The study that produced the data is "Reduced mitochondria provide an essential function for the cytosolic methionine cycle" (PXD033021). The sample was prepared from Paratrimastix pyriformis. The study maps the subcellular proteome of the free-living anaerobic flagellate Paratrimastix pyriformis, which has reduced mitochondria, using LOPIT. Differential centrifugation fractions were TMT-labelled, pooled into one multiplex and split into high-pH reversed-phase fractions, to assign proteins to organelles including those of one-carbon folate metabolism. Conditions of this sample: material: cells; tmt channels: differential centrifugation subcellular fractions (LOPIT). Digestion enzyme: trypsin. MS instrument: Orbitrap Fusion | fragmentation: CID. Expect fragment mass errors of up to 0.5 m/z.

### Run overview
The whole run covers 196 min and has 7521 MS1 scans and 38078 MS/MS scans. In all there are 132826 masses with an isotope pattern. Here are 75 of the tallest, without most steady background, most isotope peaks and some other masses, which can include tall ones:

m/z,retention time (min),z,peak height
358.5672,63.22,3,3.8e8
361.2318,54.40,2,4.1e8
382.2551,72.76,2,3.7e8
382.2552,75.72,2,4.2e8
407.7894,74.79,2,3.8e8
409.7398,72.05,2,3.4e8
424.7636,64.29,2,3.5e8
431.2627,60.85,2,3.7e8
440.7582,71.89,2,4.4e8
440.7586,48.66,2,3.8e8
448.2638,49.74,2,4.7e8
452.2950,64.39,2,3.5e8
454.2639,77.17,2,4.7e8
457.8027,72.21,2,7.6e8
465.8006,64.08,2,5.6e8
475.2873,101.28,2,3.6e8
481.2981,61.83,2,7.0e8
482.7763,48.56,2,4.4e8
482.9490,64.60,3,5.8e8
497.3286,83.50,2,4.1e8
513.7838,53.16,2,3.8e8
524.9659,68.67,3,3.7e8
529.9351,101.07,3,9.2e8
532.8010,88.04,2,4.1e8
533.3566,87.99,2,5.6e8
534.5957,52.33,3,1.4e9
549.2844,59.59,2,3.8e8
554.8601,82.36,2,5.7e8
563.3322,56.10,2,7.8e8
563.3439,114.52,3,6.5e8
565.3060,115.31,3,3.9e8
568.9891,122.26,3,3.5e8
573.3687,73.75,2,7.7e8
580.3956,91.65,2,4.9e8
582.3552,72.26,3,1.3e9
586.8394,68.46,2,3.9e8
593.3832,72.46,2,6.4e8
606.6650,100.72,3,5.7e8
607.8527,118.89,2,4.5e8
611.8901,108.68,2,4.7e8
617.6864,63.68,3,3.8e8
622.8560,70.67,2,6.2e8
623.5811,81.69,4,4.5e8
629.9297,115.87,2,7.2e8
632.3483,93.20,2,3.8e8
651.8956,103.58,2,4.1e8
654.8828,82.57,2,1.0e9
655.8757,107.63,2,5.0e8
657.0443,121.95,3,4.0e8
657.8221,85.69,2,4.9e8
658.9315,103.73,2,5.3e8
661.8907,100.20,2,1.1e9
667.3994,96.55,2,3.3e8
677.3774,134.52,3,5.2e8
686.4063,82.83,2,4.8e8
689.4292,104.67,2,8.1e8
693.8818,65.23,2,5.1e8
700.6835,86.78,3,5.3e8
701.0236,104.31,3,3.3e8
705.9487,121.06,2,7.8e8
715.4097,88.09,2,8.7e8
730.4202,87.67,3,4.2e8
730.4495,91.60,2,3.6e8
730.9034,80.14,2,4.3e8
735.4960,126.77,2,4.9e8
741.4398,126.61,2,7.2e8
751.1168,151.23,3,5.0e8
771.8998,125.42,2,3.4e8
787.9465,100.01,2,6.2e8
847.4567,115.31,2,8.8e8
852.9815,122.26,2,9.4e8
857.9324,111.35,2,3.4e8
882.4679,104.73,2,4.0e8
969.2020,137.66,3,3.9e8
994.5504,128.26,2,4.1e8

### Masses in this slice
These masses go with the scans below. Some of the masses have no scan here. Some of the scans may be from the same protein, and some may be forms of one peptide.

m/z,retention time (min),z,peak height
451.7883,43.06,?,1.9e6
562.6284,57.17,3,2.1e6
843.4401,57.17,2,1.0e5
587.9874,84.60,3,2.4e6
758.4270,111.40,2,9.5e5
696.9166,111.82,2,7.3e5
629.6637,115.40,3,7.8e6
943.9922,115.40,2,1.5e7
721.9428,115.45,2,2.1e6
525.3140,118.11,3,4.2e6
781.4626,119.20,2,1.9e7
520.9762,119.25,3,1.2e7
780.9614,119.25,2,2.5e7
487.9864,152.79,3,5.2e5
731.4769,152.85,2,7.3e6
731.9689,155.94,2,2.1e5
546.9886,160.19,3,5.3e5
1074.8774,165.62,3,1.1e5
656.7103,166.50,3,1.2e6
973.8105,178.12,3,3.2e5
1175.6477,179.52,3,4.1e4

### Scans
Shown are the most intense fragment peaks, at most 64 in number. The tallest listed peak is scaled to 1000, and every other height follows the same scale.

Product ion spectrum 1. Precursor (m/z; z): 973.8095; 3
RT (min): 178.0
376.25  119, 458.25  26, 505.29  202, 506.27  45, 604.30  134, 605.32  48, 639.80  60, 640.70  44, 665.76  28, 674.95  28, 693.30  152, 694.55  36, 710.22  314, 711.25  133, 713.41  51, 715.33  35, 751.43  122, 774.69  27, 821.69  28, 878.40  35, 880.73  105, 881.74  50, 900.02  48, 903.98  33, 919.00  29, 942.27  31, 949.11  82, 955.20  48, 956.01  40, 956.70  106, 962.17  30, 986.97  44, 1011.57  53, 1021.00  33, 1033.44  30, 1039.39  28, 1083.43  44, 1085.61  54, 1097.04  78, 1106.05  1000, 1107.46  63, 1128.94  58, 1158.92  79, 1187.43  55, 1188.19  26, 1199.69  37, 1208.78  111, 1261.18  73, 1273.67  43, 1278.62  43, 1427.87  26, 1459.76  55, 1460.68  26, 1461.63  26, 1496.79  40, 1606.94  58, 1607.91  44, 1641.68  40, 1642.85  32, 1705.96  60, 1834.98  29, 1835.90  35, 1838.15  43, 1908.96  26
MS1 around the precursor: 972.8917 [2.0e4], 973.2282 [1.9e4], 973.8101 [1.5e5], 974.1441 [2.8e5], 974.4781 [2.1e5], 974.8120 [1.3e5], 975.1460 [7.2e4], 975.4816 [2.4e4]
Explained peaks:
376.25  y1 +K(tmt)
505.29  y2 +E
604.30  y3 +V
751.43  y4 +F
880.73  y5 +E
1278.62  y9
639.80  y9(2+)
713.41  y10(2+) +F
1106.05  y17(2+)
710.22  b6
1033.44  b9 +PPE
1641.68  b14
1908.96  b17 +PVA
955.20  b17(2+)
693.30  b6-NH3
605.32  y3 M+1
711.25  b6 M+1
881.74  y5 M+1
1642.85  b14 M+1
Leading candidate: NGDIFYPPEFAQDFPVAMEFVEK(tmt)
P(correct): 99%
From: Clathrin heavy chain (PAPYR_10260, A0ABQ8U846)

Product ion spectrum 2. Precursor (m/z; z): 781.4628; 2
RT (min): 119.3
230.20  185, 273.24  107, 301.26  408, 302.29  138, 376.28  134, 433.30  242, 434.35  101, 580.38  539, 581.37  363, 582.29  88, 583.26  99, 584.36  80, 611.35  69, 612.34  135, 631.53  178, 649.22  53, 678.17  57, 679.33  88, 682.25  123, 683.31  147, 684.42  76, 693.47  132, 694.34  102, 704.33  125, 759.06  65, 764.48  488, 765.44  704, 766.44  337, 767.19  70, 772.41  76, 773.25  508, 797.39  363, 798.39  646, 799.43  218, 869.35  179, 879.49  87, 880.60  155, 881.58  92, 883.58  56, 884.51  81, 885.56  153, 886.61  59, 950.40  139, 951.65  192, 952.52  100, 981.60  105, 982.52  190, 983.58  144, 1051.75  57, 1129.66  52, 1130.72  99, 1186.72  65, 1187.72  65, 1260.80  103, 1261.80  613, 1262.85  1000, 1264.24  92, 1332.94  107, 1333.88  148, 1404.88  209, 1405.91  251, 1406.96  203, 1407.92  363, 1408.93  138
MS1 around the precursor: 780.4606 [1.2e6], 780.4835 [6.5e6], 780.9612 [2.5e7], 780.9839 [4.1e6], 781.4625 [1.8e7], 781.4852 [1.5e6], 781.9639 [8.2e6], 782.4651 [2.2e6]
Explained peaks:
376.28  y1 +K(tmt)
433.30  y2 +G
580.38  y3 +F
693.47  y4 +I
764.48  y5 +A
879.49  y6 +D
1261.80  y10
631.53  y10(2+)
301.26  b1 +(tmt)-A
612.34  b4 +PN(deam)V
683.31  b5 +A
798.39  b6 +D
869.35  b7 +A
982.52  b8 +I
1129.66  b9 +F
1186.72  b10 +G
273.24  a1
772.41  precursor-H2O(2+)
773.25  precursor-NH3(2+)
684.42  b5 M+1
799.43  b6 M+1
983.58  b8 M+1
Leading candidate: (tmt)-APN(deam)VADAIFGK(tmt)
P(correct): 85%
Close rivals: (tmt)-APNVADAIFGK(tmt) with an M+1 precursor - 5%
From: Clathrin heavy chain (PAPYR_10260, A0ABQ8U846)

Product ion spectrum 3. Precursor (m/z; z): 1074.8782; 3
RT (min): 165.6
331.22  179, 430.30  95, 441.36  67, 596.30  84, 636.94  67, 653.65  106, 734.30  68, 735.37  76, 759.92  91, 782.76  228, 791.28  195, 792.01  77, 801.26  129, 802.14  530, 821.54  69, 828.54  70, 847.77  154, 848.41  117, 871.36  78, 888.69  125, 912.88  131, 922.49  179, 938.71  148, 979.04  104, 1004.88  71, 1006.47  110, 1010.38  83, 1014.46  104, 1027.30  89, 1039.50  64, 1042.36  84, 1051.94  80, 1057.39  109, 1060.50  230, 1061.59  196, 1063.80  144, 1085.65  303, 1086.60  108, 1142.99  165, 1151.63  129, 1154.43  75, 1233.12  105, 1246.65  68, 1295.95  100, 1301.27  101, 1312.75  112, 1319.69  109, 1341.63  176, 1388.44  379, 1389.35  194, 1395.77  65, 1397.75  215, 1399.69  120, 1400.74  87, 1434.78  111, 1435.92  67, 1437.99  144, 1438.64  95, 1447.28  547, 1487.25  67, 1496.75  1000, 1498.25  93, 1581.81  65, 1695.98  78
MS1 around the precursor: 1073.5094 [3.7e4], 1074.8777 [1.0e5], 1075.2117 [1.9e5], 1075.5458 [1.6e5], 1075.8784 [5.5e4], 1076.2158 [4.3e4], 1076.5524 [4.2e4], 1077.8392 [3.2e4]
Explained peaks:
331.22  y3 +VGR
430.30  y4 +V
922.49  y8
1085.65  y9 +Y
1312.75  y11 +NL
1399.69  y12 +S
1051.94  y18(2+)
734.30  b4
1006.47  b7 +SNA
1434.78  b11
1581.81  b12 +F
847.77  b13(2+) +L
912.88  b14(2+) +E
1060.50  b17-H2O(2+)
1388.44  b22-H2O(2+)
1437.99  b23-H2O(2+)
1487.25  b24-H2O(2+)
1086.60  y9 M+1
1400.74  y12 M+1
1435.92  b11 M+1
Leading candidate: (tmt)-IYIDSNANADQFLESNLYYDTLVVGR
P(correct): 90%
From: Clathrin heavy chain (PAPYR_10260, A0ABQ8U846)

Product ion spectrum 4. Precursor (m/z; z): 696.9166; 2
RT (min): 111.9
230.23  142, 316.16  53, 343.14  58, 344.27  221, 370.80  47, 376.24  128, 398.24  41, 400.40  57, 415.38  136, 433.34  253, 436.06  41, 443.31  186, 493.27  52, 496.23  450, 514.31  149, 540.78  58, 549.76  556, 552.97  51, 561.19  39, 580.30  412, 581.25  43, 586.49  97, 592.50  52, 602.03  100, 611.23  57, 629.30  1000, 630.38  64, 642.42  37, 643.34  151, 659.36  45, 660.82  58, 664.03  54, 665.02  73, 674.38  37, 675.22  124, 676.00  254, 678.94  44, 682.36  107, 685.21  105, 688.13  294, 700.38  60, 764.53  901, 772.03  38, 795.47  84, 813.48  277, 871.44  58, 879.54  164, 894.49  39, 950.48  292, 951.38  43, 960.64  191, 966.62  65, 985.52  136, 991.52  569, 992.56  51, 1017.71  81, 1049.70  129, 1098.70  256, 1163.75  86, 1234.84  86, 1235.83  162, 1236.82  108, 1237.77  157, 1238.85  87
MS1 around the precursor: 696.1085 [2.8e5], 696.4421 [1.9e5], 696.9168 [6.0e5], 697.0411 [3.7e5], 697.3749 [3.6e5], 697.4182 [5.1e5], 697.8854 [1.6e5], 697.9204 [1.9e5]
Relative to scan 2, this peptide measures about 169.09 Da lighter. Recurring here: scan 2's y1, y2, y3, y5 and y6. Shifted by that mass: scan 2's b4 to 443.31 (b2 here), b5 to 514.31 (b3 here), b6 to 629.30 (b4 here), b7 to 700.38 (b5 here), b8 to 813.48 (b6 here).
Explained peaks:
376.24  y1 +K(tmt)
433.34  y2 +G
580.30  y3 +F
764.53  y5 +AI
879.54  y6 +D
950.48  y7 +A
1049.70  y8 +V
344.27  b1 +(tmt)-N
443.31  b2 +V
514.31  b3 +A
629.30  b4 +D
700.38  b5 +A
813.48  b6 +I
960.64  b7 +F
1017.71  b8 +G
496.23  b3-H2O
682.36  b5-H2O
795.47  b6-H2O
316.16  a1
415.38  a2 or y2-H2O
688.13  precursor-H2O(2+)
581.25  y3 M+1
630.38  b4 M+1
951.38  y7 M+1
Leading candidate: (tmt)-NVADAIFGK(tmt)
P(correct): 99%
From: Clathrin heavy chain (PAPYR_10260, A0ABQ8U846)

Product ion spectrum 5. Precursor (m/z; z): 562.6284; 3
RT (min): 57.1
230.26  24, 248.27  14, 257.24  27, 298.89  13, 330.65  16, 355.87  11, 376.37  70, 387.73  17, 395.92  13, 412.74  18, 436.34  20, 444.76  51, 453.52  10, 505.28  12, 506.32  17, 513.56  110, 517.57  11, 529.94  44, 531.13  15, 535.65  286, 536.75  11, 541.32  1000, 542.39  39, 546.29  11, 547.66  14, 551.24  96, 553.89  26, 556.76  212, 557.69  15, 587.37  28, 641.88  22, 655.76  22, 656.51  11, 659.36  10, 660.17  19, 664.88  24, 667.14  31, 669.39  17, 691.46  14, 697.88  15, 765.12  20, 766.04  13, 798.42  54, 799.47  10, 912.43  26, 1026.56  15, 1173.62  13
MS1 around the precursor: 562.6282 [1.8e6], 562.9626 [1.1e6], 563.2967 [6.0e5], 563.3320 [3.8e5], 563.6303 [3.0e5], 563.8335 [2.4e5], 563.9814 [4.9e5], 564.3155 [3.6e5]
Explained peaks:
376.37  y1 +K(tmt)
257.24  y2(2+) +H
444.76  y5(2+) +NNM(ox)
798.42  b4
912.43  b5 +N
587.37  b7(2+) +NM(ox)
655.76  b8(2+) +H
513.56  y2 or b6(2+)
556.76  precursor-H2O(3+)
799.47  b4 M+1
Leading candidate: (tmt)-YLYENNM(ox)HK(tmt)
P(correct): 99%
From: Clathrin heavy chain (PAPYR_10260, A0ABQ8U846)

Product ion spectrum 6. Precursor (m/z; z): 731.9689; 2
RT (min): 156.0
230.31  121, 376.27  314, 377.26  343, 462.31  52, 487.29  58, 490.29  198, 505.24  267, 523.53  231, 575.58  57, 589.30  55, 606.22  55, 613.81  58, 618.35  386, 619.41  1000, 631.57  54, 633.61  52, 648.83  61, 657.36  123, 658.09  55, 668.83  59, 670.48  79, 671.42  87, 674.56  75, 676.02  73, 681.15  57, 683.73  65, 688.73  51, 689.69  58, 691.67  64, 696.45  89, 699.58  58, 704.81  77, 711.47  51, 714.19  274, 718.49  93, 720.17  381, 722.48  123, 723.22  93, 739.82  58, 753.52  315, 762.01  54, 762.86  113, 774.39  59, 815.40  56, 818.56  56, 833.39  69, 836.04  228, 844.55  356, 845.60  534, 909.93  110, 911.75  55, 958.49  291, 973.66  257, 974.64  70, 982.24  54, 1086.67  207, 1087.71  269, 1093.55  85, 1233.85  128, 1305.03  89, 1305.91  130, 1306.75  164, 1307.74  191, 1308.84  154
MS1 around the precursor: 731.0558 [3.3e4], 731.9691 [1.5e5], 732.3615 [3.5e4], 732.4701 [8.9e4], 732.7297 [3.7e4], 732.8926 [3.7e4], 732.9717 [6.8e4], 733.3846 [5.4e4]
Explained peaks:
376.27  y1 +K(tmt)
505.24  y2 +Q(deam)
618.35  y3 +L
844.55  y5 +IL
973.66  y6 +E
1086.67  y7 +L
377.26  b1 +(tmt)-F
490.29  b2 +L
619.41  b3 +E
845.60  b5 +IL
958.49  b6 +L
1087.71  b7 +Q(deam)
462.31  a2
723.22  precursor-H2O(2+)
974.64  y6 M+1
Leading candidate: (tmt)-FLEILLQ(deam)K(tmt)
P(correct): 99%
From: Clathrin heavy chain (PAPYR_10260, A0ABQ8U846)

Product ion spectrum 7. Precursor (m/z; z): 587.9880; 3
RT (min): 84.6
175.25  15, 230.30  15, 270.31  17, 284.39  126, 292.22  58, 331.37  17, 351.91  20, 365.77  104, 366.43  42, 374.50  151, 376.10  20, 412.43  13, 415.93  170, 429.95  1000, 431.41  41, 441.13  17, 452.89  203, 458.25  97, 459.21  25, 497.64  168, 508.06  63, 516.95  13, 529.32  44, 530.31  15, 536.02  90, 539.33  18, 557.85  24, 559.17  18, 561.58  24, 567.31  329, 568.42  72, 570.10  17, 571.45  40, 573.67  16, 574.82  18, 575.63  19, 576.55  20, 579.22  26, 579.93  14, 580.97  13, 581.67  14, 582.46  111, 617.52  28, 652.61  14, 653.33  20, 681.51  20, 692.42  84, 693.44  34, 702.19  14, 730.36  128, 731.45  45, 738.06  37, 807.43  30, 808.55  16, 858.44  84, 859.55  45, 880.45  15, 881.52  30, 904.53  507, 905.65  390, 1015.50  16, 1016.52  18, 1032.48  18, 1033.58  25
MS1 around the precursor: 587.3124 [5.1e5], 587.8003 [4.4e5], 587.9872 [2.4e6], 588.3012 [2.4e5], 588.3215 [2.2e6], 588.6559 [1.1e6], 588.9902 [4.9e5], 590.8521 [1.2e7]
Explained peaks:
458.25  y4
529.32  y5 +A
692.42  y6 +Y
807.43  y7 +D
904.53  y8 +P
452.89  y8(2+)
1032.48  y9 +Q
567.31  b3 +(tmt)-TVH
284.39  b3(2+)
730.36  b4 +Y
365.77  b4(2+)
858.44  b5 +Q
429.95  b5(2+)
536.02  b7(2+) +PD
617.52  b8(2+) +Y
653.33  b9(2+) +A
738.06  b11(2+) +GL
459.21  y4 M+1
530.31  y5 M+1
568.42  b3 M+1
693.44  y6 M+1
731.45  b4 M+1
808.55  y7 M+1
859.55  b5 M+1
Leading candidate: (tmt)-TVHYQPDYAGLIR
P(correct): 99%
From: Clathrin heavy chain (PAPYR_10260, A0ABQ8U846)

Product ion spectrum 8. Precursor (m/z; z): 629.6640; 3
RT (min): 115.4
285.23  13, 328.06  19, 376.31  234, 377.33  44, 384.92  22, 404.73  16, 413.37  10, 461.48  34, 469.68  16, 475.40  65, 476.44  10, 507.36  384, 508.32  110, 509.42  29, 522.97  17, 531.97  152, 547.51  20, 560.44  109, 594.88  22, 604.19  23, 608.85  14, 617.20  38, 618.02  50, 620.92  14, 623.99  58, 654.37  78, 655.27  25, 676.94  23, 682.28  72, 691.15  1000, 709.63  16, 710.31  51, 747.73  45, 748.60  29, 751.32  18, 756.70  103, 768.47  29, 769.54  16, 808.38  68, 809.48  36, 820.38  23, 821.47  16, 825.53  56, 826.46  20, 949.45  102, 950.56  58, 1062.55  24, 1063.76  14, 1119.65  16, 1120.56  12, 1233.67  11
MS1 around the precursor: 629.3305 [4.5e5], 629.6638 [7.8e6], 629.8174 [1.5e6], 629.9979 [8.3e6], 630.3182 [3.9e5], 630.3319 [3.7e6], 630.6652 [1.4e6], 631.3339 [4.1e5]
Explained peaks:
376.31  y1 +K(tmt)
507.36  y2 +M
654.37  y3 +F
768.47  y4 +N
384.92  y4(2+)
825.53  y5 +G
820.38  b5
949.45  b6 +E
475.40  b6(2+)
1062.55  b7 +L
531.97  b7(2+)
1119.65  b8 +G
560.44  b8(2+)
1233.67  b9 +N
691.15  b10(2+) +F
756.70  b11(2+) +M
808.38  y5-NH3
377.33  y1 M+1
508.32  y2 M+1
655.27  y3 M+1
769.54  y4 M+1
809.48  y5-NH3 M+1
826.46  y5 M+1
950.56  b6 M+1
1120.56  b8 M+1
Leading candidate: (tmt)-LTC(cam)SEELGNFMK(tmt)
P(correct): 99%
From: Clathrin heavy chain (PAPYR_10260, A0ABQ8U846)

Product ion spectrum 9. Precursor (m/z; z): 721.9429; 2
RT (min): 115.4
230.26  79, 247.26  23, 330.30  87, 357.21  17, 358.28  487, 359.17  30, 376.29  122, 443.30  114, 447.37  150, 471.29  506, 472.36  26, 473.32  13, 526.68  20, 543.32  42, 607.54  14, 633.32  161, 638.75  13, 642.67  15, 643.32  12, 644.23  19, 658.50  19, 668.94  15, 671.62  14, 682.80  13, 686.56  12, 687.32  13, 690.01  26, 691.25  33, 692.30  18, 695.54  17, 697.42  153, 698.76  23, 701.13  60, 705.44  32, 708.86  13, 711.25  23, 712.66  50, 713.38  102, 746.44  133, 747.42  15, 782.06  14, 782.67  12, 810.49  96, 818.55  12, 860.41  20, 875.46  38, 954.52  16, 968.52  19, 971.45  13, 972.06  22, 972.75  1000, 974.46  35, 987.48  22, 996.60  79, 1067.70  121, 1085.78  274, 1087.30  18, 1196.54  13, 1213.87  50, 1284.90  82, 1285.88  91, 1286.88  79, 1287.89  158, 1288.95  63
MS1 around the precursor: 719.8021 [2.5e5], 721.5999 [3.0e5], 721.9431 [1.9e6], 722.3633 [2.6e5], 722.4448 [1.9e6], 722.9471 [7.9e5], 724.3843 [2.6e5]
Explained peaks:
376.29  y1 +K(tmt)
447.37  y2 +A
633.32  y3 +W
746.44  y4 +L
875.46  y5 +E
972.75  y6 +P
1085.78  y7 +L
543.32  y7(2+)
358.28  b1 +(tmt)-Q
471.29  b2 +L
697.42  b4 +PE
810.49  b5 +L
996.60  b6 +W
330.30  a1
443.30  a2
1067.70  b7 or y7-H2O
472.36  b2 M+1
747.42  y4 M+1
Leading candidate: (tmt)-QLPELWAK(tmt)
P(correct): 99%
From: Clathrin heavy chain (PAPYR_10260, A0ABQ8U846)

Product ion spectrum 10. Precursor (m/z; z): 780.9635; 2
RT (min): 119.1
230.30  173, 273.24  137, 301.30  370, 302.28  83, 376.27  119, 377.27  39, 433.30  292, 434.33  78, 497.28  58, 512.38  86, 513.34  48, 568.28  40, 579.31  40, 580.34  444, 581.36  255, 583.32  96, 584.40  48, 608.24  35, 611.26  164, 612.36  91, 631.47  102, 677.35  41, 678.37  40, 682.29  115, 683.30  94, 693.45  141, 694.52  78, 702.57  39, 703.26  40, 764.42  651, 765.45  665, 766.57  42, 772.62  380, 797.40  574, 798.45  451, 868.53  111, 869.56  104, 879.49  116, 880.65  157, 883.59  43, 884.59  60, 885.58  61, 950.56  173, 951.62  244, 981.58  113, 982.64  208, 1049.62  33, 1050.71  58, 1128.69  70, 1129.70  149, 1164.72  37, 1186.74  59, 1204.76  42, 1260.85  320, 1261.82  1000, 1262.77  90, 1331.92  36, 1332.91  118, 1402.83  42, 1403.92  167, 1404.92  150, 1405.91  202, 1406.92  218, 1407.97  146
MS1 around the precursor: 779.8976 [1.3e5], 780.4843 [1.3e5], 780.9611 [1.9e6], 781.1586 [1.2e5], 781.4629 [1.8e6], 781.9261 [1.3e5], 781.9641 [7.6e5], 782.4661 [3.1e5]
Relative to scan 2, the neutral mass is about 1.00 Da lighter. The peaks in common include that scan's b1, y1, y2, y3, y4, y5 and y6.
Explained peaks:
376.27  y1 +K(tmt)
433.30  y2 +G
580.34  y3 +F
693.45  y4 +I
764.42  y5 +A
879.49  y6 +D
950.56  y7 +A
1049.62  y8 +V
1260.85  y10 +PN
301.30  b1 +(tmt)-A
512.38  b3 +PN
611.26  b4 +V
682.29  b5 +A
797.40  b6 +D
868.53  b7 +A
981.58  b8 +I
1128.69  b9 +F
273.24  a1
583.32  a4
377.27  y1 M+1
434.33  y2 M+1
694.52  y4 M+1
Leading candidate: (tmt)-APNVADAIFGK(tmt)
P(correct): 99%
From: Clathrin heavy chain (PAPYR_10260, A0ABQ8U846)

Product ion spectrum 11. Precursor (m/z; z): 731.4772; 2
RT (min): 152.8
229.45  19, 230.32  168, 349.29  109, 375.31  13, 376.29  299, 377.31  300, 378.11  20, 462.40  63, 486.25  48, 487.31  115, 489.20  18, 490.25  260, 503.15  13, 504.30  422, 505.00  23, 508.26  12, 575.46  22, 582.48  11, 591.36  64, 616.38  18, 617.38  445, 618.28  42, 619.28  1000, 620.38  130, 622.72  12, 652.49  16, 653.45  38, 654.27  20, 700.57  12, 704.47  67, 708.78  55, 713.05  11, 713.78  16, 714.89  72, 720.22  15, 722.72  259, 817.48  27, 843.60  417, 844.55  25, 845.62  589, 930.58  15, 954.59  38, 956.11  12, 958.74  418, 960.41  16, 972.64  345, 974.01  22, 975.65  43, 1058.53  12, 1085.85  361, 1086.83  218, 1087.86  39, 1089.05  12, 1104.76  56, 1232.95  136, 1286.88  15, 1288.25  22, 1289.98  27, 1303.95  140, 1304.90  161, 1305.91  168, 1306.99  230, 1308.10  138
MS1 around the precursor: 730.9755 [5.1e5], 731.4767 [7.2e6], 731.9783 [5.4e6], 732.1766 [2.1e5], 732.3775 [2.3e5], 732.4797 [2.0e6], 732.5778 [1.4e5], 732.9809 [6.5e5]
Compared with scan 6, this peptide measures about 0.98 Da lighter. Shared peaks include that scan's b1, b2, b3, b5, b6 and y1.
Explained peaks:
376.29  y1 +K(tmt)
504.30  y2 +Q
617.38  y3 +L
843.60  y5 +IL
972.64  y6 +E
1085.85  y7 +L
377.31  b1 +(tmt)-F
490.25  b2 +L
619.28  b3 +E
845.62  b5 +IL
958.74  b6 +L
486.25  y2-H2O
954.59  y6-H2O
349.29  a1
462.40  a2
591.36  a3
704.47  a4
817.48  a5
487.31  y2-NH3 or y6(2+)
722.72  precursor-H2O(2+)
378.11  b1 M+1
618.28  y3 M+1
620.38  b3 M+1
844.55  y5 M+1
Leading candidate: (tmt)-FLEILLQK(tmt)
P(correct): 99%
From: Clathrin heavy chain (PAPYR_10260, A0ABQ8U846)

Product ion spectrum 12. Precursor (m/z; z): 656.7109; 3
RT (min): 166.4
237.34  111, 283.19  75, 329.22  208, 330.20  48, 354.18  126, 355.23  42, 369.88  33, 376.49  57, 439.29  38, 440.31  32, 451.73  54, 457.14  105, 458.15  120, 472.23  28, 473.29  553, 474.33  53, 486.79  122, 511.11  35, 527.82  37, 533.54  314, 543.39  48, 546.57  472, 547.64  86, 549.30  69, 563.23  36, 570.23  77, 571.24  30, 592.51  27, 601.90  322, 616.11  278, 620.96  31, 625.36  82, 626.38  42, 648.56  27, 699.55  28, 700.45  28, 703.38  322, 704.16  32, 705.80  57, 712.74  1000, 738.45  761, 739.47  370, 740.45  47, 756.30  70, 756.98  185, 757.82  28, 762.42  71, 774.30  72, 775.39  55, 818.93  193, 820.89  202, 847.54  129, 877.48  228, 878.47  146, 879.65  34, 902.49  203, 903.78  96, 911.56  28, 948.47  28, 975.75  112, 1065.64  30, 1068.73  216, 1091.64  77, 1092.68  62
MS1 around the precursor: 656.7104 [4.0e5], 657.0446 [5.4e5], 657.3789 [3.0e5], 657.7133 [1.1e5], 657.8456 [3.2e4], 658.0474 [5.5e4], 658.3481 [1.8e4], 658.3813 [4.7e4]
Explained peaks:
329.22  y2 +YF
457.14  y3 +Q
570.23  y4 +I
877.48  y7 +PPL
948.47  y8 +A
625.36  b4
738.45  b5 +I
1091.64  b9
546.57  b9(2+)
820.89  b14(2+)
902.49  b15(2+) +Y
762.42  y6-H2O
571.24  y4 M+1
626.38  b4 M+1
739.47  b5 M+1
878.47  y7 M+1
1092.68  b9 M+1
Leading candidate: (tmt)-QAPVIPGQAPPLIQYF
P(correct): 90%
From: Clathrin heavy chain (PAPYR_10260, A0ABQ8U846)

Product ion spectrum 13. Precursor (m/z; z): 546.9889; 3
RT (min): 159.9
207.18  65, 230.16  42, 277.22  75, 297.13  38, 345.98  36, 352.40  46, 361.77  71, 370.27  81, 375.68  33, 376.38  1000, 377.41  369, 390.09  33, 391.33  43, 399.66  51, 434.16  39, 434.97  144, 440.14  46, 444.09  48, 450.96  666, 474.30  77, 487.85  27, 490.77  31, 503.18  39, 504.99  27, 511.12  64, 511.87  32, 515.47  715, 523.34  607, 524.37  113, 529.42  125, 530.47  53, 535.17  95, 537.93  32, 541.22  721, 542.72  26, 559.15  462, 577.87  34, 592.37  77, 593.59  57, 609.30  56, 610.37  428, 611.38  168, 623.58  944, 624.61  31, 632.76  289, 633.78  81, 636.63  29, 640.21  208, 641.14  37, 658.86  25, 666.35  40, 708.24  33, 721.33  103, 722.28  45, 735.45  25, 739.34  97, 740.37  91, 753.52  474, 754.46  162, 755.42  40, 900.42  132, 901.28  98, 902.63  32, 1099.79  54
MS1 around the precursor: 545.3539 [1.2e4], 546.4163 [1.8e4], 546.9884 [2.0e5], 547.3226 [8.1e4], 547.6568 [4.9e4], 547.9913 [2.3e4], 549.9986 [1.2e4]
Explained peaks:
376.38  y1 +K(tmt)
523.34  y2 +F
610.37  y3 +S
739.34  y4 +E
370.27  y4(2+)
640.21  b4
753.52  b5 +L
900.42  b6 +F
450.96  b6(2+)
515.47  b7(2+) +E
559.15  b8(2+) +S
632.76  b9(2+) +F
592.37  y3-H2O
721.33  y4-H2O
434.97  y5-H2O(2+)
735.45  b5-H2O
623.58  b9-H2O(2+)
541.22  precursor-H2O(3+)
524.37  y2 M+1
611.38  y3 M+1
641.14  b4 M+1
722.28  y4-H2O M+1
754.46  b5 M+1
901.28  b6 M+1
Leading candidate: (tmt)-PLAELFESFK(tmt)
P(correct): 99%
From: Clathrin heavy chain (PAPYR_10260, A0ABQ8U846)

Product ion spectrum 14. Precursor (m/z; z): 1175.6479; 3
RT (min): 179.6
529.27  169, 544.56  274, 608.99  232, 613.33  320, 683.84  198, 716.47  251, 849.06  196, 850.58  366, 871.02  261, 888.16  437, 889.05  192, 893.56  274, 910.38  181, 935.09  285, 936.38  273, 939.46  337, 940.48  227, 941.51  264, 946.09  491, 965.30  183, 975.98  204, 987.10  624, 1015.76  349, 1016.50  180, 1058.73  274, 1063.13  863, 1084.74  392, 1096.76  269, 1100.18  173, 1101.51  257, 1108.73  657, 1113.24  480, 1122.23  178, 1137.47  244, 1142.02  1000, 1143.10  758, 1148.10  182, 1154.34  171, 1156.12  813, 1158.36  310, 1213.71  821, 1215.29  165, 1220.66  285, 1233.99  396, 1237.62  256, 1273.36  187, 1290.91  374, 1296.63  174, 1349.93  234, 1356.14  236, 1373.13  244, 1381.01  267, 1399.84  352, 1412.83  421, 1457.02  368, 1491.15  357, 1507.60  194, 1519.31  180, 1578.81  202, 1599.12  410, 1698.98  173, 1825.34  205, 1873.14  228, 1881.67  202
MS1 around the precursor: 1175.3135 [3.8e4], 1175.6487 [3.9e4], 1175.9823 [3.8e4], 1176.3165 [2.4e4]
Explained peaks:
544.56  y3 +PAK(tmt)
716.47  y5 +AT
1213.71  y10
1399.84  y11 +W
850.58  y13(2+) +YH
1142.02  y19(2+)
1233.99  y21(2+) +AL
529.27  b2 +(tmt)-WI
1058.73  b7
1457.02  b11
1825.34  b15
1063.13  b17(2+) +YH
1156.12  b18(2+) +W
1491.15  b25(2+)
Leading candidate: (tmt)-WISLDTLALITPTAVYHWPLDGDATPAK(tmt) with an M+1 precursor
P(correct): 90%
From: Clathrin heavy chain (PAPYR_10260, A0ABQ8U846)

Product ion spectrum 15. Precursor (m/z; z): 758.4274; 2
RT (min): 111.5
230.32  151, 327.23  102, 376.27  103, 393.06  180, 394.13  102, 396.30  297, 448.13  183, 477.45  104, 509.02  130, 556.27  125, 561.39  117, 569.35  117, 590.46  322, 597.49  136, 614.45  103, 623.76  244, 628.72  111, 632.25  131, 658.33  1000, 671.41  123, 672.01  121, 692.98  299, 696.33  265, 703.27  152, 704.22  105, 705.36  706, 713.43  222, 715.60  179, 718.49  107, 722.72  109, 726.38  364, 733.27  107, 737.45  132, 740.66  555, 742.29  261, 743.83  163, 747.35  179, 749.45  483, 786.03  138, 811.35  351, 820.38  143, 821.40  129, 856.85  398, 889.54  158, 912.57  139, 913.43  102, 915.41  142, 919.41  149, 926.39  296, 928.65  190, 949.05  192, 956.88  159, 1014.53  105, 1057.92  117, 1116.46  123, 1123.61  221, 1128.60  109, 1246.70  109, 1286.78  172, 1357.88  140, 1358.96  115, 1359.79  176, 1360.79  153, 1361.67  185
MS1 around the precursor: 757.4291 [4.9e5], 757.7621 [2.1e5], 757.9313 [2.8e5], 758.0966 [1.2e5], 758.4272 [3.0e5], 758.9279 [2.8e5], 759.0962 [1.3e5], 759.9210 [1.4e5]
Explained peaks:
376.27  y1 +K(tmt)
590.46  y3 +LT
705.36  y4 +D
820.38  y5 +D
919.41  y6 +V
1123.61  y8 +GF
393.06  b1 +(tmt)-Y
696.33  b4 +GFV
811.35  b5 +D
926.39  b6 +D
569.35  a3
749.45  precursor-H2O(2+)
Leading candidate: (tmt)-YGFVDDLTK(tmt)
P(correct): 99%
From: Clathrin heavy chain (PAPYR_10260, A0ABQ8U846)

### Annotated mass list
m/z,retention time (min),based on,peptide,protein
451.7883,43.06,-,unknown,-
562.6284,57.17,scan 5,(tmt)-YLYENNM(ox)HK(tmt),Clathrin heavy chain (A0ABQ8U846)
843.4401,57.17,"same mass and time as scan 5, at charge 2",(tmt)-YLYENNM(ox)HK(tmt),Clathrin heavy chain (A0ABQ8U846)
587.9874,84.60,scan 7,(tmt)-TVHYQPDYAGLIR,Clathrin heavy chain (A0ABQ8U846)
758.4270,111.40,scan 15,(tmt)-YGFVDDLTK(tmt),Clathrin heavy chain (A0ABQ8U846)
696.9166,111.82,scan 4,(tmt)-NVADAIFGK(tmt),Clathrin heavy chain (A0ABQ8U846)
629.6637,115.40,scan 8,(tmt)-LTC(cam)SEELGNFMK(tmt),Clathrin heavy chain (A0ABQ8U846)
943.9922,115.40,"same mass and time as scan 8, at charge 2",(tmt)-LTC(cam)SEELGNFMK(tmt),Clathrin heavy chain (A0ABQ8U846)
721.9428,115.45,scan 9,(tmt)-QLPELWAK(tmt),Clathrin heavy chain (A0ABQ8U846)
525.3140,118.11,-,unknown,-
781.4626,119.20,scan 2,(tmt)-APN(deam)VADAIFGK(tmt),Clathrin heavy chain (A0ABQ8U846)
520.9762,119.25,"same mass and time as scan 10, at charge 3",(tmt)-APNVADAIFGK(tmt),Clathrin heavy chain (A0ABQ8U846)
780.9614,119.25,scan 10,(tmt)-APNVADAIFGK(tmt),Clathrin heavy chain (A0ABQ8U846)
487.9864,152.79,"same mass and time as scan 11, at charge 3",(tmt)-FLEILLQK(tmt),Clathrin heavy chain (A0ABQ8U846)
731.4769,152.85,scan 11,(tmt)-FLEILLQK(tmt),Clathrin heavy chain (A0ABQ8U846)
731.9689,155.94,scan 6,(tmt)-FLEILLQ(deam)K(tmt),Clathrin heavy chain (A0ABQ8U846)
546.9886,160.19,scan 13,(tmt)-PLAELFESFK(tmt),Clathrin heavy chain (A0ABQ8U846)
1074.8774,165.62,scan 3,(tmt)-IYIDSNANADQFLESNLYYDTLVVGR,Clathrin heavy chain (A0ABQ8U846)
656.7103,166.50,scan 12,(tmt)-QAPVIPGQAPPLIQYF,Clathrin heavy chain (A0ABQ8U846)
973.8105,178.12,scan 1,NGDIFYPPEFAQDFPVAMEFVEK(tmt),Clathrin heavy chain (A0ABQ8U846)
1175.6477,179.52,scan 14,(tmt)-WISLDTLALITPTAVYHWPLDGDATPAK(tmt) with an M+1 precursor,Clathrin heavy chain (A0ABQ8U846)

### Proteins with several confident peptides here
- Scans 1, 2, 3, 4, 5, 6, 7, 8, 9, 10, 11, 12, 13, 14 and 15: 13 peptides of Clathrin heavy chain (PAPYR_10260, A0ABQ8U846). These scans cover residues 113-140, 239-261, 394-409, 448-459, 498-510, 576-594, 689-698, 774-791, 876-901 and 945-952 of its 1696 residues.